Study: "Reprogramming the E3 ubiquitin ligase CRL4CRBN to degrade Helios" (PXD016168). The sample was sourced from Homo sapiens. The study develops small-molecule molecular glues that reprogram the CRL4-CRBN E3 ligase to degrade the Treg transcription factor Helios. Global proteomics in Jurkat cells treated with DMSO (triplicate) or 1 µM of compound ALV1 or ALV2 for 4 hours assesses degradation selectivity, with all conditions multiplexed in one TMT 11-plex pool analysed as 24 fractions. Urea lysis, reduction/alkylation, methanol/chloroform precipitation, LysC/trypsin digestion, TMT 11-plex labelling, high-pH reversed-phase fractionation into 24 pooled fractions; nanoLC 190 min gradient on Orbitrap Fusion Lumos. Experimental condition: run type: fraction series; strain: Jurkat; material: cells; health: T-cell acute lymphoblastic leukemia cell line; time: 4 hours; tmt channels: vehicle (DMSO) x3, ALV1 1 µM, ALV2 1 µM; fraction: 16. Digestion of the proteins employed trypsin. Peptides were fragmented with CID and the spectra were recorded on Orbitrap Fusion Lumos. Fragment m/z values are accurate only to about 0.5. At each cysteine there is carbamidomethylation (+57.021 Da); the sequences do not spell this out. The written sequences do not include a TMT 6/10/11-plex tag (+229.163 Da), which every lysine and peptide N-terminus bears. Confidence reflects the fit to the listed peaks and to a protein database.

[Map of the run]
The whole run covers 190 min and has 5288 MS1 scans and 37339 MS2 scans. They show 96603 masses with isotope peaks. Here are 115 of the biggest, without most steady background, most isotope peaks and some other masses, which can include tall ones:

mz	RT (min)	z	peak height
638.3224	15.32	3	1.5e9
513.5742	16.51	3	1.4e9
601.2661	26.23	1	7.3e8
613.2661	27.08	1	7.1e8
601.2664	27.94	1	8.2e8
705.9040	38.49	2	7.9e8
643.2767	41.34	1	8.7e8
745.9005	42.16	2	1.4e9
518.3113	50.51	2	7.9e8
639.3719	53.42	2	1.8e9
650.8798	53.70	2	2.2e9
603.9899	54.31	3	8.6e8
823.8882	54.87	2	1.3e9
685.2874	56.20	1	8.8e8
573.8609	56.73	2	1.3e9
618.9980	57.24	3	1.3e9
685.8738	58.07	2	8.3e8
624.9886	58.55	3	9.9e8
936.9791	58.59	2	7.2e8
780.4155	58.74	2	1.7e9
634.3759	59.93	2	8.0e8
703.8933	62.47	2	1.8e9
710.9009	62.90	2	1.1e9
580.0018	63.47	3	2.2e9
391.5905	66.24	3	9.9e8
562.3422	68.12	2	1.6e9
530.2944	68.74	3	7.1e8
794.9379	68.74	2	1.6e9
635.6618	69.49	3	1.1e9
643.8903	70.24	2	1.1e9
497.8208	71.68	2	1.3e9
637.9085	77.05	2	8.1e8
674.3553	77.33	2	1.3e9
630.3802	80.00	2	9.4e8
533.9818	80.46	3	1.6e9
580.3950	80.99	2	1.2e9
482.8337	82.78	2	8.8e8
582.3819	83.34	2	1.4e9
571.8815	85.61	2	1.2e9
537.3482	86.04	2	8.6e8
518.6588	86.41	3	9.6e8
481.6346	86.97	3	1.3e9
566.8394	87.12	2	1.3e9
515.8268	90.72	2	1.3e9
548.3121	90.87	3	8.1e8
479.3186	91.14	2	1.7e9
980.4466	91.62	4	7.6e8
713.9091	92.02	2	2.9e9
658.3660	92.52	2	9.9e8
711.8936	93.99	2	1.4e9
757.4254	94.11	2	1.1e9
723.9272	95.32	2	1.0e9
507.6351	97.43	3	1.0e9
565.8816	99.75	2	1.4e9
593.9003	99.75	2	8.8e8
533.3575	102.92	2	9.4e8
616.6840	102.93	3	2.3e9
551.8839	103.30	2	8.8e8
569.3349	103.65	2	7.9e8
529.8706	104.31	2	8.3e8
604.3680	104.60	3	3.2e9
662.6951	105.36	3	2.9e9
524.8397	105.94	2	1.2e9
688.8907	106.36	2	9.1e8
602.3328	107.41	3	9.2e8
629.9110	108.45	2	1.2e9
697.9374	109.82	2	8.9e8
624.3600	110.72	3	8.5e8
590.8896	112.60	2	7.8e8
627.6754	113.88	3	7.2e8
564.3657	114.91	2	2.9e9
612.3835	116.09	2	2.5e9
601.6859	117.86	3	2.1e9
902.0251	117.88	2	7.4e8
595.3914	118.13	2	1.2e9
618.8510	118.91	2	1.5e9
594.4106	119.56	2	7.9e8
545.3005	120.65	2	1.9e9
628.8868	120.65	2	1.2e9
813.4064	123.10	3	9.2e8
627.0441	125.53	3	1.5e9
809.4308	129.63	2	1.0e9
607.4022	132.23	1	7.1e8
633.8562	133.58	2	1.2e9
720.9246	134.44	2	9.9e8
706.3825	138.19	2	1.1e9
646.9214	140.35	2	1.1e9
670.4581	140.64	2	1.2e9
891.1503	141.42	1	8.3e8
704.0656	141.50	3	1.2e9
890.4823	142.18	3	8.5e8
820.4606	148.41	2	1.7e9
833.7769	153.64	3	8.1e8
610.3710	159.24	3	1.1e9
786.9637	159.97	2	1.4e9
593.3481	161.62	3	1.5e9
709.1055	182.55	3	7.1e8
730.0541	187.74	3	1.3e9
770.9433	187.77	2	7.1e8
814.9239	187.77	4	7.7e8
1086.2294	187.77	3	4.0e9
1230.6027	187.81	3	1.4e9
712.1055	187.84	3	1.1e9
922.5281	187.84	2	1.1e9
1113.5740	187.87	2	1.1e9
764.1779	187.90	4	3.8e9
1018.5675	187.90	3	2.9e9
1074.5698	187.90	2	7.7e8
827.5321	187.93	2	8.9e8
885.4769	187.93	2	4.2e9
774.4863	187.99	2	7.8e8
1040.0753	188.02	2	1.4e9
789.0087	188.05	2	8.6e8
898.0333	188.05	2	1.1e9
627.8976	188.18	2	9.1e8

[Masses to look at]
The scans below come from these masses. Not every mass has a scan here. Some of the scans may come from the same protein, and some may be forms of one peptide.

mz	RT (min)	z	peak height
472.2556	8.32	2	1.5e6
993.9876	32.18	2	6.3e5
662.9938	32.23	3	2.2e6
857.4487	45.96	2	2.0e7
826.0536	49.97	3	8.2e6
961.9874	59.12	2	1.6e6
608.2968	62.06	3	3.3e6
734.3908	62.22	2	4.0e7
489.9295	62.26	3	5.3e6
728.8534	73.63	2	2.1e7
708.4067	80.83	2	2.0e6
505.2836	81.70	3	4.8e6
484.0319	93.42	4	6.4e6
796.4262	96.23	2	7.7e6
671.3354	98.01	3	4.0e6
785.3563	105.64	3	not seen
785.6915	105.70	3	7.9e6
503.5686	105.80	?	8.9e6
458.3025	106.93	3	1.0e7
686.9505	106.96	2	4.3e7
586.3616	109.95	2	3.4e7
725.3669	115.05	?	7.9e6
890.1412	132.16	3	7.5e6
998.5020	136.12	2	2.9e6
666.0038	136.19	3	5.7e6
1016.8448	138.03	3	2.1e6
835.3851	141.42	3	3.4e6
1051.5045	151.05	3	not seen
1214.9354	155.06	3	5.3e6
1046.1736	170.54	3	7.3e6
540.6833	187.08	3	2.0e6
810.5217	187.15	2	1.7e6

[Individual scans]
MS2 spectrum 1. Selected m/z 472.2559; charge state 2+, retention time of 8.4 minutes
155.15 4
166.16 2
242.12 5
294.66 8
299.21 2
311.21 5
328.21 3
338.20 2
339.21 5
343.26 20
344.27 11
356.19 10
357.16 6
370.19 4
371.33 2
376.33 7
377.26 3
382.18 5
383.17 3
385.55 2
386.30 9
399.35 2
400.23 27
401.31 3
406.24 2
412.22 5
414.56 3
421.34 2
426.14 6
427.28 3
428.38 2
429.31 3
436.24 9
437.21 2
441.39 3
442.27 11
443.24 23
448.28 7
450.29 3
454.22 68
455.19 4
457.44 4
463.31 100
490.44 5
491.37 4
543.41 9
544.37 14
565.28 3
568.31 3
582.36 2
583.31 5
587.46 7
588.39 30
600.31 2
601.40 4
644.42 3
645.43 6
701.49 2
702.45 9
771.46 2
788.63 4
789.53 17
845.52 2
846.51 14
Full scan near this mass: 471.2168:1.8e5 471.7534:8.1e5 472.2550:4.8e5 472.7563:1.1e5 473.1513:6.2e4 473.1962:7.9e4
Sequence: unknown

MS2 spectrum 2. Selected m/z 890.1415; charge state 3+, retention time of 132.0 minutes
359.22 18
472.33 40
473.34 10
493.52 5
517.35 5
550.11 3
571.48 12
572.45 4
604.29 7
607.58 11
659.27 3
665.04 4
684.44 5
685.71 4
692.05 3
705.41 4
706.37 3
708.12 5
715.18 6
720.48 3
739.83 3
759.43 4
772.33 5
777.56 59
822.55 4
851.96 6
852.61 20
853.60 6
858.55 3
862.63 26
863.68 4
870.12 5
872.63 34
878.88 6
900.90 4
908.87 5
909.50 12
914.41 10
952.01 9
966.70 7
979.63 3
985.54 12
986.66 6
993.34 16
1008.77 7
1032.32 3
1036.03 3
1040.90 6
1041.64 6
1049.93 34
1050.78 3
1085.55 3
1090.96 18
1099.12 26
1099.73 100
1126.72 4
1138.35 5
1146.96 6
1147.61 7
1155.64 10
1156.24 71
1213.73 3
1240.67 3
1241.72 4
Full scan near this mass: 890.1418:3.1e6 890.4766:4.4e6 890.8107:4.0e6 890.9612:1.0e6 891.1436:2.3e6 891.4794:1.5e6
Sequence: QIHTLYLDNTNCNPALVLPSR
Certainty: 99%
Source protein: 5' exonuclease Apollo (DCLRE1B, Q9H816)
Identified fragments: y3 359.22 | y4 472.33 | y5 571.48 | y6 684.44 | y8 852.61 | y9 966.70 | y10 1126.72 | y11 1240.67 | y19²⁺ 1099.73 | y20²⁺ 1156.24 | b5 822.55 | b6 985.54 | b8 1213.73 | b8²⁺ 607.58 | b10²⁺ 715.18 | b12²⁺ 851.96 | b15²⁺ 993.34 | b16²⁺ 1049.93 | b17²⁺ 1099.12 | b18²⁺ 1155.64 | y4 M+1 473.34 | y5 M+1 572.45 | y8 M+1 853.60 | b6 M+1 986.66

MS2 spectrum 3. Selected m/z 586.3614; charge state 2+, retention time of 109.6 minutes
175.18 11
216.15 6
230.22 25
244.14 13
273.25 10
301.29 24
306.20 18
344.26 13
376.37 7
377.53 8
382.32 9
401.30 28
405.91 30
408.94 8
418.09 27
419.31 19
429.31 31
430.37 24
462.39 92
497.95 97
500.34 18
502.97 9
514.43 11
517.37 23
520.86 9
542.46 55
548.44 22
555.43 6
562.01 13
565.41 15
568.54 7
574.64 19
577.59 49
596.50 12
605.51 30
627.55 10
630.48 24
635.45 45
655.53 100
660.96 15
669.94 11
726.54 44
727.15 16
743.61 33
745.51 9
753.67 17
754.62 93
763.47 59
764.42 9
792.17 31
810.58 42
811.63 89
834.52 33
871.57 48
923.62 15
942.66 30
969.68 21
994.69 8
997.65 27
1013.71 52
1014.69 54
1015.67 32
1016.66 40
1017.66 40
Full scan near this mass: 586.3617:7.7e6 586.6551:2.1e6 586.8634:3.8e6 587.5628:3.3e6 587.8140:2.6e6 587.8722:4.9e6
Sequence: AQLIVGWR
Certainty: 99%
Source protein: Kinesin-like protein KIF22 (KIF22, Q14807)
Identified fragments: y1 175.18 | y4 517.37 | y5 630.48 | y6 743.61 | y7 871.57 | b1 301.29 | b2 429.31 | b3 542.46 | b4 655.53 | b5 754.62 | b6 811.63 | b7 997.65 | y2-NH3 344.26 | y4-NH3 500.34 | a1 273.25 | a3 514.43 | a4 627.55 | a7 969.68 | y3-NH3 or a2 401.30 | parent-H2O²⁺ 577.59

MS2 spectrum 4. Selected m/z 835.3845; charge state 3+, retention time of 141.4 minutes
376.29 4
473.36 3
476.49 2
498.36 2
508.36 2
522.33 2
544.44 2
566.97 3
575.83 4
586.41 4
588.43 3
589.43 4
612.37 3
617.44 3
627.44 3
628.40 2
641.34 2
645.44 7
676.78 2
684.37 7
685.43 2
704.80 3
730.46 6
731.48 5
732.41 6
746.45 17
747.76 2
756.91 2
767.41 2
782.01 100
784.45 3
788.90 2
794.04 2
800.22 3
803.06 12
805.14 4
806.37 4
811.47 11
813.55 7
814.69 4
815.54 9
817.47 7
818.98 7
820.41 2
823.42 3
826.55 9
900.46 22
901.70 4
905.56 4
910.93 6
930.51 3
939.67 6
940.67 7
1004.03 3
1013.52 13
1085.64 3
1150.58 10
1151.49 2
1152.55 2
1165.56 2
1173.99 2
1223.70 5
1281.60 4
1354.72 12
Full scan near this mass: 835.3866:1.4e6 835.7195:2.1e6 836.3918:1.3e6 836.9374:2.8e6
Sequence: NISTPYSCAMHLSEWYCR
Certainty: 99%
Source protein: Large ribosomal subunit protein mL39 (MRPL39, Q9NYK5)
Identified fragments: y3 498.36 | y4 684.37 | y5 813.55 | y6 900.46 | y7 1013.52 | y8 1150.58 | y8²⁺ 575.83 | y9 1281.60 | y9²⁺ 641.34 | y11²⁺ 756.91 | y14²⁺ 930.51 | b3 544.44 | b4 645.44 | b6 905.56 | b9 1223.70 | b9²⁺ 612.37 | b10 1354.72 | b11²⁺ 746.45 | b12²⁺ 803.06 | b15²⁺ 1004.03 | b16²⁺ 1085.64 | b17²⁺ 1165.56 | b4-H2O 627.44 | a4 617.44 | y4 M+1 685.43 | y5 M+1 814.69 | y8 M+1 1151.49

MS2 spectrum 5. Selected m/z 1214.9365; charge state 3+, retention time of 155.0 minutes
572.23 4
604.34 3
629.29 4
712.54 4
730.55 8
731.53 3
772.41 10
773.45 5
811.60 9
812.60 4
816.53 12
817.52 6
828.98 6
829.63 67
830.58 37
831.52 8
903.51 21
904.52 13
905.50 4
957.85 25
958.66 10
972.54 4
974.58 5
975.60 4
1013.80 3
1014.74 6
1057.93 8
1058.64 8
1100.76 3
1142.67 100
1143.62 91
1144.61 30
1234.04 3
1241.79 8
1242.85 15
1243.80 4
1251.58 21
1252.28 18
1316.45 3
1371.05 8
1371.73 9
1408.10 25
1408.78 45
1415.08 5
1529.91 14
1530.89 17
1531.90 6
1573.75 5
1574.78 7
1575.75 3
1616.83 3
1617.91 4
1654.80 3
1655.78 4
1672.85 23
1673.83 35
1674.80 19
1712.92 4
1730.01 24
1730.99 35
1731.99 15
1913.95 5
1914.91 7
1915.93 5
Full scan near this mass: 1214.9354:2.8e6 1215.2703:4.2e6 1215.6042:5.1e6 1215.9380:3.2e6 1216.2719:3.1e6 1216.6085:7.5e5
Sequence: ALSQTVPSSGTN(deam)GVSLPADCTGAVPAASPDTAAWR
Certainty: 75%
Source protein: Ran-binding protein 3 (RANBP3, Q9H6Z4), if the peptide is right
Identified fragments: y5 604.34 | y7 816.53 | y8 903.51 | y9 974.58 | y11 1142.67 | y19 1913.95 | y19²⁺ 957.85 | y29²⁺ 1408.10 | b5 730.55 | b6 829.63 | b8 1013.80 | b9 1100.76 | b14 1529.91 | b15 1616.83 | b16 1730.01 | b24²⁺ 1251.58 | b27²⁺ 1371.05 | b5-H2O 712.54 | b6-H2O 811.60 | b16-NH3 1712.92 | y12 or b11-NH3 1241.79 | b5 M+1 731.53 | y7 M+1 817.52 | b6 M+1 830.58 | y8 M+1 904.52 | y9 M+1 975.60 | y11 M+1 1143.62 | b15 M+1 1617.91 | y19 M+1 1914.91

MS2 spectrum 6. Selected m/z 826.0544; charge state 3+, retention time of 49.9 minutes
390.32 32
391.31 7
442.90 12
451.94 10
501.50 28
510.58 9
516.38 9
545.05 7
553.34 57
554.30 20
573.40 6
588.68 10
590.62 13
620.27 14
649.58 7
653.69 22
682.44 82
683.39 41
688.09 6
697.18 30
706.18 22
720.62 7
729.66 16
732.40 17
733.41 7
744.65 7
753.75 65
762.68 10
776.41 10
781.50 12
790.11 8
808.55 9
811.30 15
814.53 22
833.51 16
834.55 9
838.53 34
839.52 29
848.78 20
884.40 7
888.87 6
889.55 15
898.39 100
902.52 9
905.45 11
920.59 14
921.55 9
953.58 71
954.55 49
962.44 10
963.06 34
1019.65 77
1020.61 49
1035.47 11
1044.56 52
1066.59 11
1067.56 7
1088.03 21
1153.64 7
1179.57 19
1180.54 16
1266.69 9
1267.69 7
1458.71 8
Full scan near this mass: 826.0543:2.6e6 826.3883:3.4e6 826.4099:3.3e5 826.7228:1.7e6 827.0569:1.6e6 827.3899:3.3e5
Sequence: ASQSETSVCSGSLDGVEYSQR
Certainty: 99%
Source protein: TATA box-binding protein-associated factor RNA polymerase I subunit B (TAF1B, Q53T94)
Identified fragments: y3 390.32 | y4 553.34 | y5 682.44 | y6 781.50 | y7 838.53 | y8 953.58 | y9 1066.59 | y10 1153.64 | y12²⁺ 649.58 | y13²⁺ 729.66 | b3 516.38 | b5 732.40 | b6 833.51 | b7 920.59 | b8 1019.65 | b8²⁺ 510.58 | b9 1179.57 | b9²⁺ 590.62 | b10 1266.69 | b12²⁺ 706.18 | b13²⁺ 762.68 | b15²⁺ 848.78 | b16²⁺ 898.39 | b17²⁺ 962.44 | y13-H2O²⁺ 720.62 | b7-H2O 902.52 | b12-H2O²⁺ 697.18 | b13-H2O²⁺ 753.75 | y4 M+1 554.30 | y5 M+1 683.39 | b5 M+1 733.41 | b6 M+1 834.55 | b7 M+1 921.55 | y8 M+1 954.55 | b8 M+1 1020.61 | y9 M+1 1067.56 | b9 M+1 1180.54 | b10 M+1 1267.69

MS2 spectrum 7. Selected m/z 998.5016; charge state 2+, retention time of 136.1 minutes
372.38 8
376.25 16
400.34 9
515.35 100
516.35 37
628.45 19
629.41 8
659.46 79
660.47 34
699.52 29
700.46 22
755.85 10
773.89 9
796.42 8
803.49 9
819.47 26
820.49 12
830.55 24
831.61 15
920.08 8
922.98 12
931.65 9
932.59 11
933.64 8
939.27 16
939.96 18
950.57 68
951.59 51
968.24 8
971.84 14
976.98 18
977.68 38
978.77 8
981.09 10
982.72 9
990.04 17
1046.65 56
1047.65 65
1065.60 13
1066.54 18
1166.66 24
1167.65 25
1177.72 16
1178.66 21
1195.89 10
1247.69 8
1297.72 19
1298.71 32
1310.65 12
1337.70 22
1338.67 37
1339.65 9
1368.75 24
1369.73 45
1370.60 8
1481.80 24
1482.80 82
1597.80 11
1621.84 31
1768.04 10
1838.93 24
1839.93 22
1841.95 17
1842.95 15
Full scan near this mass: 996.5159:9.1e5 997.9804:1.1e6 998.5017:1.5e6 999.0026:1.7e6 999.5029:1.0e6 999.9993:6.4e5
Sequence: GLDIAMTDMCPGEK
Certainty: 99%
Source protein: Peptidyl-prolyl cis-trans isomerase FKBP7 (FKBP7, Q9Y680)
Identified fragments: y1 376.25 | y4 659.46 | y5 819.47 | y6 950.57 | y7 1065.60 | y8 1166.66 | y9 1297.72 | y10 1368.75 | y11 1481.80 | b2 400.34 | b3 515.35 | b4 628.45 | b5 699.52 | b6 830.55 | b7 931.65 | b8 1046.65 | b9 1177.72 | b10 1337.70 | y6-H2O 932.59 | a2 372.38 | b3 M+1 516.35 | b4 M+1 629.41 | y4 M+1 660.47 | y5 M+1 820.49 | b6 M+1 831.61 | y6 M+1 951.59

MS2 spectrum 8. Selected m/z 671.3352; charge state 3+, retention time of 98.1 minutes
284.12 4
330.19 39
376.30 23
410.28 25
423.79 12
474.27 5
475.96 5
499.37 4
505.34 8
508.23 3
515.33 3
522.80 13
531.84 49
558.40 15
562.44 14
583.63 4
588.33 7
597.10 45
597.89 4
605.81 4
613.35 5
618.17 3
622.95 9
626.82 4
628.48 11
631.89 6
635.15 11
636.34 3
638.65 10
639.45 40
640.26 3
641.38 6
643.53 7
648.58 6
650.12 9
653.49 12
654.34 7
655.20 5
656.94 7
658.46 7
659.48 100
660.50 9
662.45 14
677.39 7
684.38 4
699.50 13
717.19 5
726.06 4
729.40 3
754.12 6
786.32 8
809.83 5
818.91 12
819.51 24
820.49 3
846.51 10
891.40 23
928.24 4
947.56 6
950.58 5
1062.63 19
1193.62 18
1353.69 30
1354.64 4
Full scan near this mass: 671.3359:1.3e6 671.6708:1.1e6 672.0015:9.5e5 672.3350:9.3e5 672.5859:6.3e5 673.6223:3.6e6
Compared with scan 7, the neutral mass is about 16.00 Da heavier. Recurring here: scan 7's b3, b4, b5, y1, y4, y5 and y6. Moved by the same mass: that scan's b6 to 846.51, b7 to 947.56, b8 to 1062.63, b9 to 1193.62, b10 to 1353.69.
Sequence: GLDIAM(ox)TDMCPGEK
Certainty: 99%
Source protein: Peptidyl-prolyl cis-trans isomerase FKBP7 (FKBP7, Q9Y680)
Identified fragments: y1 376.30 | y2 505.34 | y3 562.44 | y4 659.48 | y4²⁺ 330.19 | y5 819.51 | y5²⁺ 410.28 | y6 950.58 | y6²⁺ 475.96 | b3 515.33 | b4 628.48 | b5 699.50 | b6 846.51 | b6²⁺ 423.79 | b7 947.56 | b7²⁺ 474.27 | b8 1062.63 | b8²⁺ 531.84 | b9 1193.62 | b9²⁺ 597.10 | b10 1353.69 | b10²⁺ 677.39 | b11²⁺ 726.06 | b13²⁺ 818.91 | y4-H2O 641.38 | b8-H2O²⁺ 522.80 | b9-H2O²⁺ 588.33 | y4 M+1 660.50 | y5 M+1 820.49 | b10 M+1 1354.64

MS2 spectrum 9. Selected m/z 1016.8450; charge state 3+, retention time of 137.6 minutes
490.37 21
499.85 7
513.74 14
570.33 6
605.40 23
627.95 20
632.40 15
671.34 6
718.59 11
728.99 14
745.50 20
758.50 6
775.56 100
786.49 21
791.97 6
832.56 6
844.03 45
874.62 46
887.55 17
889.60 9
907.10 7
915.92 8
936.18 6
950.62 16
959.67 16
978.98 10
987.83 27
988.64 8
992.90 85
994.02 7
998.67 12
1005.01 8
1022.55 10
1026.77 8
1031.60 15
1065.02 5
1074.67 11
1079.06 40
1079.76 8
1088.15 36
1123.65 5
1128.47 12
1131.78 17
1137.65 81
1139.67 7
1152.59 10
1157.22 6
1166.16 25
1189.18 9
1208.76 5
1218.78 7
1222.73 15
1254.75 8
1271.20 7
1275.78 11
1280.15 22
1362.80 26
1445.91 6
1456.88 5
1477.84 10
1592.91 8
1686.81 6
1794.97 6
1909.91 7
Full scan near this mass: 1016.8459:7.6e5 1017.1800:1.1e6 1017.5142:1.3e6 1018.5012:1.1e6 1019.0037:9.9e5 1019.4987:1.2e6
Sequence: SMLAISGHLDSDDDSGSGSLVGIDNK
Certainty: 99%
Source protein: TSC22 domain family protein 4 (TSC22D4, Q9Y3Q8)
Identified fragments: y2 490.37 | y3 605.40 | y4 718.59 | y5 775.56 | y6 874.62 | y8 1074.67 | y9 1131.78 | y10 1218.78 | y11 1275.78 | y12 1362.80 | y13 1477.84 | y14 1592.91 | y16 1794.97 | y17 1909.91 | y21²⁺ 1152.59 | b4 632.40 | b5 745.50 | b6 832.56 | b7 889.60 | b8 1026.77 | b8²⁺ 513.74 | b9 1139.67 | b9²⁺ 570.33 | b10 1254.75 | b10²⁺ 627.95 | b11²⁺ 671.34 | b12 1456.88 | b12²⁺ 728.99 | b13²⁺ 786.49 | b14 1686.81 | b14²⁺ 844.03 | b15²⁺ 887.55 | b16²⁺ 915.92 | b17²⁺ 959.67 | b19²⁺ 1031.60 | b20²⁺ 1088.15 | b21²⁺ 1137.65 | b22²⁺ 1166.16 | b23²⁺ 1222.73 | b24²⁺ 1280.15 | y5-NH3 758.50 | b16-H2O²⁺ 907.10 | b17-H2O²⁺ 950.62 | b18-H2O²⁺ 978.98 | b19-H2O²⁺ 1022.55 | b20-H2O²⁺ 1079.06 | b22-H2O²⁺ 1157.22 | b24-H2O²⁺ 1271.20 | a8 998.67 | b18²⁺ or y7 987.83

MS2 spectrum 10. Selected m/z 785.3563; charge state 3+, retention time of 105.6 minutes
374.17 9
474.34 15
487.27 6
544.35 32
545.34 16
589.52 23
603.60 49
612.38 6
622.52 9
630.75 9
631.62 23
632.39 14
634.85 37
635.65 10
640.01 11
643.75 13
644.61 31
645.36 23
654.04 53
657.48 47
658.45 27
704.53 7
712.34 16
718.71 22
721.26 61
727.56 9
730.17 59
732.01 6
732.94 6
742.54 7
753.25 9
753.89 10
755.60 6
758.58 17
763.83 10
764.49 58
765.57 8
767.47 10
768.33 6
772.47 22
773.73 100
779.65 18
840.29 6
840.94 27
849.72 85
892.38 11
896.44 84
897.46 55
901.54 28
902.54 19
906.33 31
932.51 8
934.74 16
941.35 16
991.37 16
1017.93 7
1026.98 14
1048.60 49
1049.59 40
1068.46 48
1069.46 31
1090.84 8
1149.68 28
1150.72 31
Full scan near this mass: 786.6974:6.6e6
Sequence: EDCFDGDHTFEDIGLAAGR
Certainty: 99%
Source protein: HMG domain-containing protein 4 (HMGXB4, Q9UGU5)
Identified fragments: y4 374.17 | y5 487.27 | y6 544.35 | y7 657.48 | y8 772.47 | y9 901.54 | y10 1048.60 | y11 1149.68 | y12²⁺ 643.75 | y14²⁺ 730.17 | y17²⁺ 941.35 | b2 474.34 | b5 896.44 | b7 1068.46 | b8²⁺ 603.60 | b9²⁺ 654.04 | b10²⁺ 727.56 | b12²⁺ 849.72 | b13²⁺ 906.33 | b14²⁺ 934.74 | b18²⁺ 1090.84 | y8-NH3 755.60 | b12-H2O²⁺ 840.29 | parent-H2O³⁺ 779.65 | b5 M+1 897.46 | y9 M+1 902.54 | y10 M+1 1049.59 | b7 M+1 1069.46

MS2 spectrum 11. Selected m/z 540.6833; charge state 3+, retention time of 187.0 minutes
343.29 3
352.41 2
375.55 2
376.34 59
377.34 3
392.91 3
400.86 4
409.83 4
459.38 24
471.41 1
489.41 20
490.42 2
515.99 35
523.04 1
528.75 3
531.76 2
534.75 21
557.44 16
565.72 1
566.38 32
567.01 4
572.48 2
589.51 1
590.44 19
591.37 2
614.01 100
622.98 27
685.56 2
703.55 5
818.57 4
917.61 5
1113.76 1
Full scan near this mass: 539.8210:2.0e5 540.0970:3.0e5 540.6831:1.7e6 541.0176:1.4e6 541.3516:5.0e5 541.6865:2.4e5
Sequence: TSLTSVVLTLK
Certainty: 99%
Source protein: Probable ATP-dependent RNA helicase DHX40 (DHX40, Q8IX18)
Identified fragments: y1 376.34 | y2 489.41 | y3 590.44 | y4 703.55 | y4²⁺ 352.41 | b6 818.57 | b6²⁺ 409.83 | b7 917.61 | b7²⁺ 459.38 | b8²⁺ 515.99 | b9²⁺ 566.38 | b10²⁺ 622.98 | y2-H2O 471.41 | y4-H2O 685.56 | y5-H2O²⁺ 392.91 | b6-H2O²⁺ 400.86 | b9-H2O²⁺ 557.44 | b10-H2O²⁺ 614.01 | parent-H2O³⁺ 534.75 | y1 M+1 377.34 | y2 M+1 490.42 | y3 M+1 591.37

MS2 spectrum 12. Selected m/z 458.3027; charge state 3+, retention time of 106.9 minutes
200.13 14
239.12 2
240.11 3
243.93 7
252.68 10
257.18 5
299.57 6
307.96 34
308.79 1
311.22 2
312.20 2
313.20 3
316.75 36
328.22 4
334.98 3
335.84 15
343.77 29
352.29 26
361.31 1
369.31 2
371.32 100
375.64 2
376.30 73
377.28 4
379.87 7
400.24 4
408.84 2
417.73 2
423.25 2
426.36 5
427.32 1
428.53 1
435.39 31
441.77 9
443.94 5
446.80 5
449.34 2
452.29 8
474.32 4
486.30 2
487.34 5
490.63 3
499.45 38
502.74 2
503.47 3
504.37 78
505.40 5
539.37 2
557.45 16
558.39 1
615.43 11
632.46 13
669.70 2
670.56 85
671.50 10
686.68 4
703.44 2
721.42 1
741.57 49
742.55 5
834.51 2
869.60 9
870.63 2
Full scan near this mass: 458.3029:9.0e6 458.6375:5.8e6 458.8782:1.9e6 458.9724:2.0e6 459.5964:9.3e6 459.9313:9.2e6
Sequence: LTLLAQQK
Certainty: 99%
Source protein: Long-chain-fatty-acid--CoA ligase 4 (ACSL4, O60488)
Identified fragments: y1 376.30 | y2 504.37 | y2²⁺ 252.68 | y3 632.46 | y3²⁺ 316.75 | y4 703.44 | y4²⁺ 352.29 | y5²⁺ 408.84 | b3 557.45 | b4 670.56 | b4²⁺ 335.84 | b5 741.57 | b5²⁺ 371.32 | b6 869.60 | b6²⁺ 435.39 | b7²⁺ 499.45 | y2-NH3 487.34 | y3-NH3 615.43 | y1 M+1 377.28 | y2 M+1 505.40 | b3 M+1 558.39 | b4 M+1 671.50 | b5 M+1 742.55 | b6 M+1 870.63

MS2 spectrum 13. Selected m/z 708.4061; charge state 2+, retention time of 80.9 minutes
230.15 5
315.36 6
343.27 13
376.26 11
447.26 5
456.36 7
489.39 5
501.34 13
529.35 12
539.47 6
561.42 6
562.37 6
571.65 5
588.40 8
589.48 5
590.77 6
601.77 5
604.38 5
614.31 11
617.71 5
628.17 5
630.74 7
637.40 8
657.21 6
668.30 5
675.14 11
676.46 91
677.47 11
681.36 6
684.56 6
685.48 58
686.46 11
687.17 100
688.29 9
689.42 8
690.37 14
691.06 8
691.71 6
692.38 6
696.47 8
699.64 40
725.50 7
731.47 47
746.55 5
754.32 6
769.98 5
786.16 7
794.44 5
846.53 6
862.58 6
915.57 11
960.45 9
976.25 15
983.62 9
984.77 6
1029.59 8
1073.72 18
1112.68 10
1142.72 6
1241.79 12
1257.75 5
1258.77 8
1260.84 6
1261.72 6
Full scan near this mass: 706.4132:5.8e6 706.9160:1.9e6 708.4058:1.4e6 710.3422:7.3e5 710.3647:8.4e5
Sequence: IINN(deam)TENLVR
Certainty: 99%
Source protein: Phosphoserine aminotransferase (PSAT1, Q9Y617)
Identified fragments: y4 501.34 | y6 731.47 | y7 846.53 | y8 960.45 | y9 1073.72 | b1 343.27 | b2 456.36 | b4 685.48 | b6 915.57 | b7 1029.59 | b8 1142.72 | b9 1241.79 | a1 315.36 | parent-H2O²⁺ 699.64 | b4 M+1 686.46

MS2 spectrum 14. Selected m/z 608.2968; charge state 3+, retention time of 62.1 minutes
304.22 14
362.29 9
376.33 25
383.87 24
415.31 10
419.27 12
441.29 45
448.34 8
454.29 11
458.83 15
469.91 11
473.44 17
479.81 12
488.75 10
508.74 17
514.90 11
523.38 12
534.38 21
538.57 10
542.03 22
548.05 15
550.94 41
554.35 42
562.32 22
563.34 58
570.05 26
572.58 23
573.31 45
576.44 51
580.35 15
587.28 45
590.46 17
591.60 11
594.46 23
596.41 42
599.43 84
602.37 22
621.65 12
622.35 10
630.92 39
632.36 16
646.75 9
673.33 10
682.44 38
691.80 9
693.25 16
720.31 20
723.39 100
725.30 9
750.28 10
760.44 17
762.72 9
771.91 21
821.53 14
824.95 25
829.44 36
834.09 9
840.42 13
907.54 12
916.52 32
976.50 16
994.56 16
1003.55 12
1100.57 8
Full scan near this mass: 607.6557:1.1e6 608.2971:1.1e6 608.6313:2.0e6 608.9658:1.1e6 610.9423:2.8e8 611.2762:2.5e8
Sequence: AFDCPSSFQIHER
Certainty: 99%
Source protein: Zinc finger protein 709 (ZNF709, Q8N972) (or a close relative)
Identified fragments: y2 304.22 | y3 441.29 | y4 554.35 | y5 682.44 | y6 829.44 | y6²⁺ 415.31 | y7 916.52 | y7²⁺ 458.83 | y8 1003.55 | y9 1100.57 | y9²⁺ 550.94 | y10²⁺ 630.92 | b2 448.34 | b3 563.34 | b4 723.39 | b6 907.54 | b6²⁺ 454.29 | b7 994.56 | b10²⁺ 691.80 | b11²⁺ 760.44 | b12²⁺ 824.95 | b7-H2O 976.50 | b8-H2O²⁺ 562.32 | parent-H2O³⁺ 602.37

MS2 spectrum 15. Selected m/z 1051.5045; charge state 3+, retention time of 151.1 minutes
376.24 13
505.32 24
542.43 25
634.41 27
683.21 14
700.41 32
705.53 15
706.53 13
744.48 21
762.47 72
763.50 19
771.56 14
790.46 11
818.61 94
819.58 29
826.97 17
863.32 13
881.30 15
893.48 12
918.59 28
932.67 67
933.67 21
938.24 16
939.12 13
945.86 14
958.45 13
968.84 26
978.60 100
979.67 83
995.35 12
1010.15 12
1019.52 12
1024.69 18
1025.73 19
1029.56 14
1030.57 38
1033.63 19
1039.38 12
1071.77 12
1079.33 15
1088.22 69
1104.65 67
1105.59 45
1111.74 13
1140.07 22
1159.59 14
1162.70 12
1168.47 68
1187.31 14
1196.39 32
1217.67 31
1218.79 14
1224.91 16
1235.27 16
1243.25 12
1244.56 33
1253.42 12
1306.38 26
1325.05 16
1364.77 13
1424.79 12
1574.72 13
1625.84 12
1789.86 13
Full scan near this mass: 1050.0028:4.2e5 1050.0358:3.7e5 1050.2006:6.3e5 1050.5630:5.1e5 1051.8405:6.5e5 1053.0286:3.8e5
Sequence: QALYLCPSTCSDYM(ox)LGDGIQEEK
Certainty: 99%
Source protein: Ubiquitin carboxyl-terminal hydrolase 48 (USP48, Q86UV5)
Identified fragments: y1 376.24 | y2 505.32 | y3 634.41 | y4 762.47 | y6 932.67 | y8 1104.65 | y9 1217.67 | y10 1364.77 | y10²⁺ 683.21 | y14²⁺ 945.86 | y16²⁺ 1039.38 | y17²⁺ 1088.22 | y18²⁺ 1168.47 | y19²⁺ 1224.91 | y20²⁺ 1306.38 | b3 542.43 | b4 705.53 | b5 818.61 | b6 978.60 | b8 1162.70 | b12 1625.84 | b14²⁺ 968.84 | b19²⁺ 1196.39 | b21²⁺ 1325.05 | y4-H2O 744.48 | y7-H2O 1029.56 | b19-H2O²⁺ 1187.31 | y7-NH3 or y16-H2O²⁺ 1030.57 | y4 M+1 763.50 | b5 M+1 819.58 | y6 M+1 933.67 | y8 M+1 1105.59 | y9 M+1 1218.79

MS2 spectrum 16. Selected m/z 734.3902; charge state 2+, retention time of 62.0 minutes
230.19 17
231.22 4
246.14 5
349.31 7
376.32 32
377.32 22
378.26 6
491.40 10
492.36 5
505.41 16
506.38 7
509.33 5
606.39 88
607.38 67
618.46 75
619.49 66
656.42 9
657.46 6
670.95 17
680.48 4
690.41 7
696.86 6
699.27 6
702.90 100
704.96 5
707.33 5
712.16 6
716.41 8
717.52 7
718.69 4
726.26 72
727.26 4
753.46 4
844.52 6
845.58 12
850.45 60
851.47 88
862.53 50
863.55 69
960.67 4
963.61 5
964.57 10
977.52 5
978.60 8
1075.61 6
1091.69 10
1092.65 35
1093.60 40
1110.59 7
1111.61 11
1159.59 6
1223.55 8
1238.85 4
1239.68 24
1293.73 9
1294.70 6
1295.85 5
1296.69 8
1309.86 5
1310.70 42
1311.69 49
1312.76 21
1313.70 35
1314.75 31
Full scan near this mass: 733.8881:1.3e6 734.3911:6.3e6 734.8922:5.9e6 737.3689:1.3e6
Sequence: FNDEDIEK
Certainty: 99%
Source protein: Ubiquitin carboxyl-terminal hydrolase 48 (USP48, Q86UV5)
Identified fragments: y1 376.32 | y2 505.41 | y3 618.46 | y5 862.53 | y6 977.52 | y7 1091.69 | b1 377.32 | b2 491.40 | b3 606.39 | b5 850.45 | b6 963.61 | b7 1092.65 | y4-NH3 716.41 | y5-H2O 844.52 | y5-NH3 845.58 | b7-NH3 1075.61 | a1 349.31 | a4 707.33 | parent-NH3²⁺ 726.26 | b1 M+1 378.26 | y2 M+1 506.38

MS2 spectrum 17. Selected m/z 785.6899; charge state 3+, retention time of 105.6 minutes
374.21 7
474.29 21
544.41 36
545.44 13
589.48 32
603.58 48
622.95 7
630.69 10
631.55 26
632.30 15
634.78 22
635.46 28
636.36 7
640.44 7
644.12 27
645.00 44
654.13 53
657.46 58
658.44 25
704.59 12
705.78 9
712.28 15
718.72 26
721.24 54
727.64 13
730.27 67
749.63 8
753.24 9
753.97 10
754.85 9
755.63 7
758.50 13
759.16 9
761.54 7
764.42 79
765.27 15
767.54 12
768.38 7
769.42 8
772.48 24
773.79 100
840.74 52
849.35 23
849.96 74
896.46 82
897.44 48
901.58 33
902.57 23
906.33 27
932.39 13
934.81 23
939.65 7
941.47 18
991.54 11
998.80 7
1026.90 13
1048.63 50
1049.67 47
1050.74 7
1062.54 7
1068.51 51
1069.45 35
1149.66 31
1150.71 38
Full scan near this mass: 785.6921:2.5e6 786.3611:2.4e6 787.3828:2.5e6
Sequence: EDCFDGDHTFEDIGLAAGR at M+1
Certainty: 99%
Source protein: HMG domain-containing protein 4 (HMGXB4, Q9UGU5)
Identified fragments: y4 374.21 | y6 544.41 | y7 657.46 | y8 772.48 | y9 901.58 | y10 1048.63 | y11 1149.66 | y12²⁺ 644.12 | y14²⁺ 730.27 | y18²⁺ 998.80 | b2 474.29 | b5 896.46 | b7 1068.51 | b8²⁺ 603.58 | b9²⁺ 654.13 | b10²⁺ 727.64 | b12²⁺ 849.35 | b13²⁺ 906.33 | b14²⁺ 934.81 | b16²⁺ 1026.90 | y7-NH3 640.44 | b9-H2O²⁺ 645.00 | y6 M+1 545.44 | y7 M+1 658.44 | b5 M+1 897.44 | y9 M+1 902.57 | b7 M+1 1069.45

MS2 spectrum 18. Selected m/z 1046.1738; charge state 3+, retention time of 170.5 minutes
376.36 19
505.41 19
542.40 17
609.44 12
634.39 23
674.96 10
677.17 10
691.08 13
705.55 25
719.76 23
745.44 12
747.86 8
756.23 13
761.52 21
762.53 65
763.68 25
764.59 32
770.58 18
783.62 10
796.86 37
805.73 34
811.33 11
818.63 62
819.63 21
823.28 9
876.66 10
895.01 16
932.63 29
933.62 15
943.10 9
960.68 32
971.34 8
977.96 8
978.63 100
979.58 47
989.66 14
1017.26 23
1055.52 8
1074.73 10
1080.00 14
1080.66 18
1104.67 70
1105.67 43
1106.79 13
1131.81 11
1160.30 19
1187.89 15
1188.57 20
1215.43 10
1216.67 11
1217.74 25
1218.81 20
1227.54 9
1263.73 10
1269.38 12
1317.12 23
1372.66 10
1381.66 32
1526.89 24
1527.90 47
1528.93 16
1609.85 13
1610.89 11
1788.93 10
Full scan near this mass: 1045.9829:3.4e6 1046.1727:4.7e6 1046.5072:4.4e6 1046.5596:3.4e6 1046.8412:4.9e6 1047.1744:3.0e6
Compared with scan 15, the neutral mass is about 15.99 Da lighter. Recurring here: that scan's b6, y1, y2, y3, y4, y6, y8 and y9. Moved by the same mass, divided by the ion's charge: that scan's b14²⁺ to 960.68, y10²⁺ to 674.96, y17²⁺ to 1080.00, y18²⁺ to 1160.30, y19²⁺ to 1216.67.
Sequence: QALYLCPSTCSDYMLGDGIQEEK
Certainty: 99%
Source protein: Ubiquitin carboxyl-terminal hydrolase 48 (USP48, Q86UV5)
Identified fragments: y1 376.36 | y2 505.41 | y3 634.39 | y4 762.53 | y6 932.63 | y8 1104.67 | y9 1217.74 | y9²⁺ 609.44 | y10²⁺ 674.96 | y17²⁺ 1080.00 | y18²⁺ 1160.30 | y19²⁺ 1216.67 | b3 542.40 | b4 705.55 | b5 818.63 | b6 978.63 | b9 1263.73 | b13 1788.93 | b13²⁺ 895.01 | b14²⁺ 960.68 | b15²⁺ 1017.26 | b18²⁺ 1131.81 | y4-NH3 745.44 | y12-NH3 1609.85 | b11²⁺ or y11²⁺ 756.23 | y4 M+1 763.68 | b5 M+1 819.63 | y6 M+1 933.62 | b6 M+1 979.58 | y8 M+1 1105.67 | y9 M+1 1218.81 | y12-NH3 M+1 1610.89

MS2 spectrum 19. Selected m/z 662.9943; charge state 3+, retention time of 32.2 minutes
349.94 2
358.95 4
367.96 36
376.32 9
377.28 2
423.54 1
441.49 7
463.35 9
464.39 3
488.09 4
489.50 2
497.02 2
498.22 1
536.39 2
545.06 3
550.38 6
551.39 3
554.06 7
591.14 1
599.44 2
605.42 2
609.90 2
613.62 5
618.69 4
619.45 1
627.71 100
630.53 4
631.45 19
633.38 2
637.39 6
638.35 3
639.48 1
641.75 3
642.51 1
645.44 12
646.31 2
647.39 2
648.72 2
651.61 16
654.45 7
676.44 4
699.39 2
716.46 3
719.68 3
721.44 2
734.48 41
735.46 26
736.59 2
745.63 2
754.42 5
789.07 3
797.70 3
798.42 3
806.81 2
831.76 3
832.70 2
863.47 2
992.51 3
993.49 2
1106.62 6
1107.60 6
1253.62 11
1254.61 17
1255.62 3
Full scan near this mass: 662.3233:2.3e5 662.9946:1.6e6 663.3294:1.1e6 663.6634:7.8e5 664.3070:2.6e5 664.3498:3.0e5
Sequence: NTSEDSENFPSSSK
Certainty: 99%
Source protein: Protein-associating with the carboxyl-terminal domain of ezrin (SCYL3, Q8IZE3)
Identified fragments: y1 376.32 | y2 463.35 | y3 550.38 | y4 637.39 | y5 734.48 | y5²⁺ 367.96 | b7 992.51 | b9 1253.62 | b9²⁺ 627.71 | y5-H2O 716.46 | y1 M+1 377.28 | y2 M+1 464.39 | y3 M+1 551.39 | y4 M+1 638.35 | b7 M+1 993.49

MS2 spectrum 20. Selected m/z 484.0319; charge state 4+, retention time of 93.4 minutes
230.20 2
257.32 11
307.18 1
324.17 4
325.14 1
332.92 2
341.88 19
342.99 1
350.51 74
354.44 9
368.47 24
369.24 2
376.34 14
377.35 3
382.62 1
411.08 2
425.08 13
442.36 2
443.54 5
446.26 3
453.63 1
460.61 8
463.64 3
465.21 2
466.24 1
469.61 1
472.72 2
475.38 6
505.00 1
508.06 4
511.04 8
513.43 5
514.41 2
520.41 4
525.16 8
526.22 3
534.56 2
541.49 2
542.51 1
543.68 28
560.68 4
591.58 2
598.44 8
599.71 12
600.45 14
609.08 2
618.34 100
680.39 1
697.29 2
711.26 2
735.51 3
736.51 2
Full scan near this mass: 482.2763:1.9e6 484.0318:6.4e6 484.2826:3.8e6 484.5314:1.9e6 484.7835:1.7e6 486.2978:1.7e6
Sequence: LVVGHLAEADWHK
Certainty: 99%
Source protein: [Pyruvate dehydrogenase [acetyl-transferring]]-phosphatase 2, mitochondrial (PDP2, Q9P2J9)
Identified fragments: y1 376.34 | y2²⁺ 257.32 | y3²⁺ 350.51 | y6²⁺ 508.06 | y7²⁺ 543.68 | y8²⁺ 599.71 | b4 598.44 | b5 735.51 | b5²⁺ 368.47 | b6²⁺ 425.08 | b7²⁺ 460.61 | b10²⁺ 618.34 | y1 M+1 377.35 | b5 M+1 736.51

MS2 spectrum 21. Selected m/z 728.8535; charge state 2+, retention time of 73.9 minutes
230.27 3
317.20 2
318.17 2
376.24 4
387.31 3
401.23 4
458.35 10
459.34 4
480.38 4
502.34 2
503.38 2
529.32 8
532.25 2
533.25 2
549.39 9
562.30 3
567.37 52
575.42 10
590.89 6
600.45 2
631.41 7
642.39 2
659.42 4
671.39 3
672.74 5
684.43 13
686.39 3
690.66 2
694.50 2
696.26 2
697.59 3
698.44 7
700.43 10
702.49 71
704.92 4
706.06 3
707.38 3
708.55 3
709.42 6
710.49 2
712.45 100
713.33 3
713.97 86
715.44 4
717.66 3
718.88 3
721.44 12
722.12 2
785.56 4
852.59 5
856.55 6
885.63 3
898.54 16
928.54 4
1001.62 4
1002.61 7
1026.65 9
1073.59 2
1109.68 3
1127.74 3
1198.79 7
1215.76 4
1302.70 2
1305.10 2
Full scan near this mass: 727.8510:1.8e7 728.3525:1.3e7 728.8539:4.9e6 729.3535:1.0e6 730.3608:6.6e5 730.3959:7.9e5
Sequence: no confident match

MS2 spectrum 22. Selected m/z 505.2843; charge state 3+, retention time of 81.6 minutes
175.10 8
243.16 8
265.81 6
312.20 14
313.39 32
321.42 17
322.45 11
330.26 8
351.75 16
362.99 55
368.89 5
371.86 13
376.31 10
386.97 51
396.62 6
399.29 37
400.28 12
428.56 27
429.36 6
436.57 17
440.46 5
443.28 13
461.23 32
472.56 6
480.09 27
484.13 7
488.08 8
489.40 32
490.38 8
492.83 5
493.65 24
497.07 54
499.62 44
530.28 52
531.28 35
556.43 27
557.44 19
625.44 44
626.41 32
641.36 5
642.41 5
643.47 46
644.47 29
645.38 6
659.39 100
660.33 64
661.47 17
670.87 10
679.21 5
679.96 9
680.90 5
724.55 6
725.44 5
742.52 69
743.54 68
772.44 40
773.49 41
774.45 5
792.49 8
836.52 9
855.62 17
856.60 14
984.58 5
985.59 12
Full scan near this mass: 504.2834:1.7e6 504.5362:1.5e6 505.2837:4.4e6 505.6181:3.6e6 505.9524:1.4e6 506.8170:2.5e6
Sequence: GVGISVLEMSHR
Certainty: 99%
Source protein: Phosphoserine aminotransferase (PSAT1, Q9Y617)
Identified fragments: y1 175.10 | y2 312.20 | y3 399.29 | y4 530.28 | y4²⁺ 265.81 | y5 659.39 | y5²⁺ 330.26 | y6 772.44 | y6²⁺ 386.97 | y7²⁺ 436.57 | y8²⁺ 480.09 | b3 443.28 | b4 556.43 | b5 643.47 | b6 742.52 | b6²⁺ 371.86 | b7 855.62 | b7²⁺ 428.56 | b8 984.58 | b8²⁺ 492.83 | y5-H2O 641.36 | y5-NH3 642.41 | b5-H2O 625.44 | b6-H2O 724.55 | b6-H2O²⁺ 362.99 | parent-H2O³⁺ 499.62 | y3 M+1 400.28

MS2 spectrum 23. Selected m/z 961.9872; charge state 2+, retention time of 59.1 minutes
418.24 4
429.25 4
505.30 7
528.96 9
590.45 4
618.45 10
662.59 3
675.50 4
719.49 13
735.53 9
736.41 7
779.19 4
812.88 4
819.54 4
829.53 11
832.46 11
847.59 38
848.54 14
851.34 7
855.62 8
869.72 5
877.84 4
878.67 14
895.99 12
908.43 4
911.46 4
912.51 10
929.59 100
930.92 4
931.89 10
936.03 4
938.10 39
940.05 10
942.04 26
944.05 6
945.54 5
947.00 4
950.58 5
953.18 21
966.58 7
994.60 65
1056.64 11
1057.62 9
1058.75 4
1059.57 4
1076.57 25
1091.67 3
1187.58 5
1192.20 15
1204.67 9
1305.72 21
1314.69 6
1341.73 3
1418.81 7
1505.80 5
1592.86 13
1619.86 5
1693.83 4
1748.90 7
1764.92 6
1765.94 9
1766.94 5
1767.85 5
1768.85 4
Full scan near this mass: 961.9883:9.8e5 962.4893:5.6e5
Sequence: TSSLTQFPPSQSEER
Certainty: 99%
Source protein: Ran-binding protein 3 (RANBP3, Q9H6Z4)
Identified fragments: y6 735.53 | y7 832.46 | y8 929.59 | y9 1076.57 | y10 1204.67 | y11 1305.72 | y12 1418.81 | y13 1505.80 | y14 1592.86 | b2 418.24 | b3 505.30 | b4 618.45 | b5 719.49 | b6 847.59 | b7 994.60 | b8 1091.67 | b13 1619.86 | b14 1748.90 | y8-H2O 911.46 | y8-NH3 912.51 | y9-NH3 1059.57 | y10-NH3 1187.58 | b6-H2O 829.53 | a4 590.45 | a6 819.54 | a7 966.58 | parent-H2O²⁺ 953.18 | b6 M+1 848.54

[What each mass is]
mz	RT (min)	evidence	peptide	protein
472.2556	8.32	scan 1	unknown	-
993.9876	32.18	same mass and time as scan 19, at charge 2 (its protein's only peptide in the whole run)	NTSEDSENFPSSSK	SCYL3 (rests on one peptide)
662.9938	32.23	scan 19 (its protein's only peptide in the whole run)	NTSEDSENFPSSSK	SCYL3 (rests on one peptide)
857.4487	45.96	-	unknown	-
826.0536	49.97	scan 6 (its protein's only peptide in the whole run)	ASQSETSVCSGSLDGVEYSQR	TAF1B (rests on one peptide)
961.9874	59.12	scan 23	TSSLTQFPPSQSEER	RANBP3
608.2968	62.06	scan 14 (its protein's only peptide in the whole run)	AFDCPSSFQIHER	ZNF709 (or a close relative) (rests on one peptide)
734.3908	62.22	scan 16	FNDEDIEK	USP48
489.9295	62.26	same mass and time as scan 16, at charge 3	FNDEDIEK	USP48
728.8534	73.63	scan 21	unknown	-
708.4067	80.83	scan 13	IINN(deam)TENLVR	PSAT1
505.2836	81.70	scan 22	GVGISVLEMSHR	PSAT1
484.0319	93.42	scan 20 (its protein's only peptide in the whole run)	LVVGHLAEADWHK	PDP2 (rests on one peptide)
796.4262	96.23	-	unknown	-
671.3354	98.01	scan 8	GLDIAM(ox)TDMCPGEK	FKBP7
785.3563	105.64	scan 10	EDCFDGDHTFEDIGLAAGR	HMGXB4
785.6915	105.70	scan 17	EDCFDGDHTFEDIGLAAGR at M+1	HMGXB4
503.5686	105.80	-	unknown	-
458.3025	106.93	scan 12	LTLLAQQK	ACSL4
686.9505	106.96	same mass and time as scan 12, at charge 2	LTLLAQQK	ACSL4
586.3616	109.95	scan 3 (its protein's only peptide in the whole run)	AQLIVGWR	KIF22 (rests on one peptide)
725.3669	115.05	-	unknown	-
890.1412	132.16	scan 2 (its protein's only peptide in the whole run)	QIHTLYLDNTNCNPALVLPSR	DCLRE1B (rests on one peptide)
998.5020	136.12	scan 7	GLDIAMTDMCPGEK	FKBP7
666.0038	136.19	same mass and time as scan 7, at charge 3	GLDIAMTDMCPGEK	FKBP7
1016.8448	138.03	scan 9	SMLAISGHLDSDDDSGSGSLVGIDNK	TSC22D4
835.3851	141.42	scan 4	NISTPYSCAMHLSEWYCR	MRPL39
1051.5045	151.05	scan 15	QALYLCPSTCSDYM(ox)LGDGIQEEK	USP48
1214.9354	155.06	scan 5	ALSQTVPSSGTN(deam)GVSLPADCTGAVPAASPDTAAWR (uncertain)	RANBP3, if the peptide is right
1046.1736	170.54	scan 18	QALYLCPSTCSDYMLGDGIQEEK	USP48
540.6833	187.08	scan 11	TSLTSVVLTLK	DHX40
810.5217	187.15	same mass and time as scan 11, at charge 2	TSLTSVVLTLK	DHX40

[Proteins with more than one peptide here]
- Scans 13 and 22: 2 peptides of Phosphoserine aminotransferase (PSAT1, Q9Y617). These scans cover residues 34-45 and 52-61 of its 370 residues.
- Scans 15, 16 and 18: 2 peptides of Ubiquitin carboxyl-terminal hydrolase 48 (USP48, Q86UV5). These scans cover residues 115-137 and 369-376 of its 1035 residues.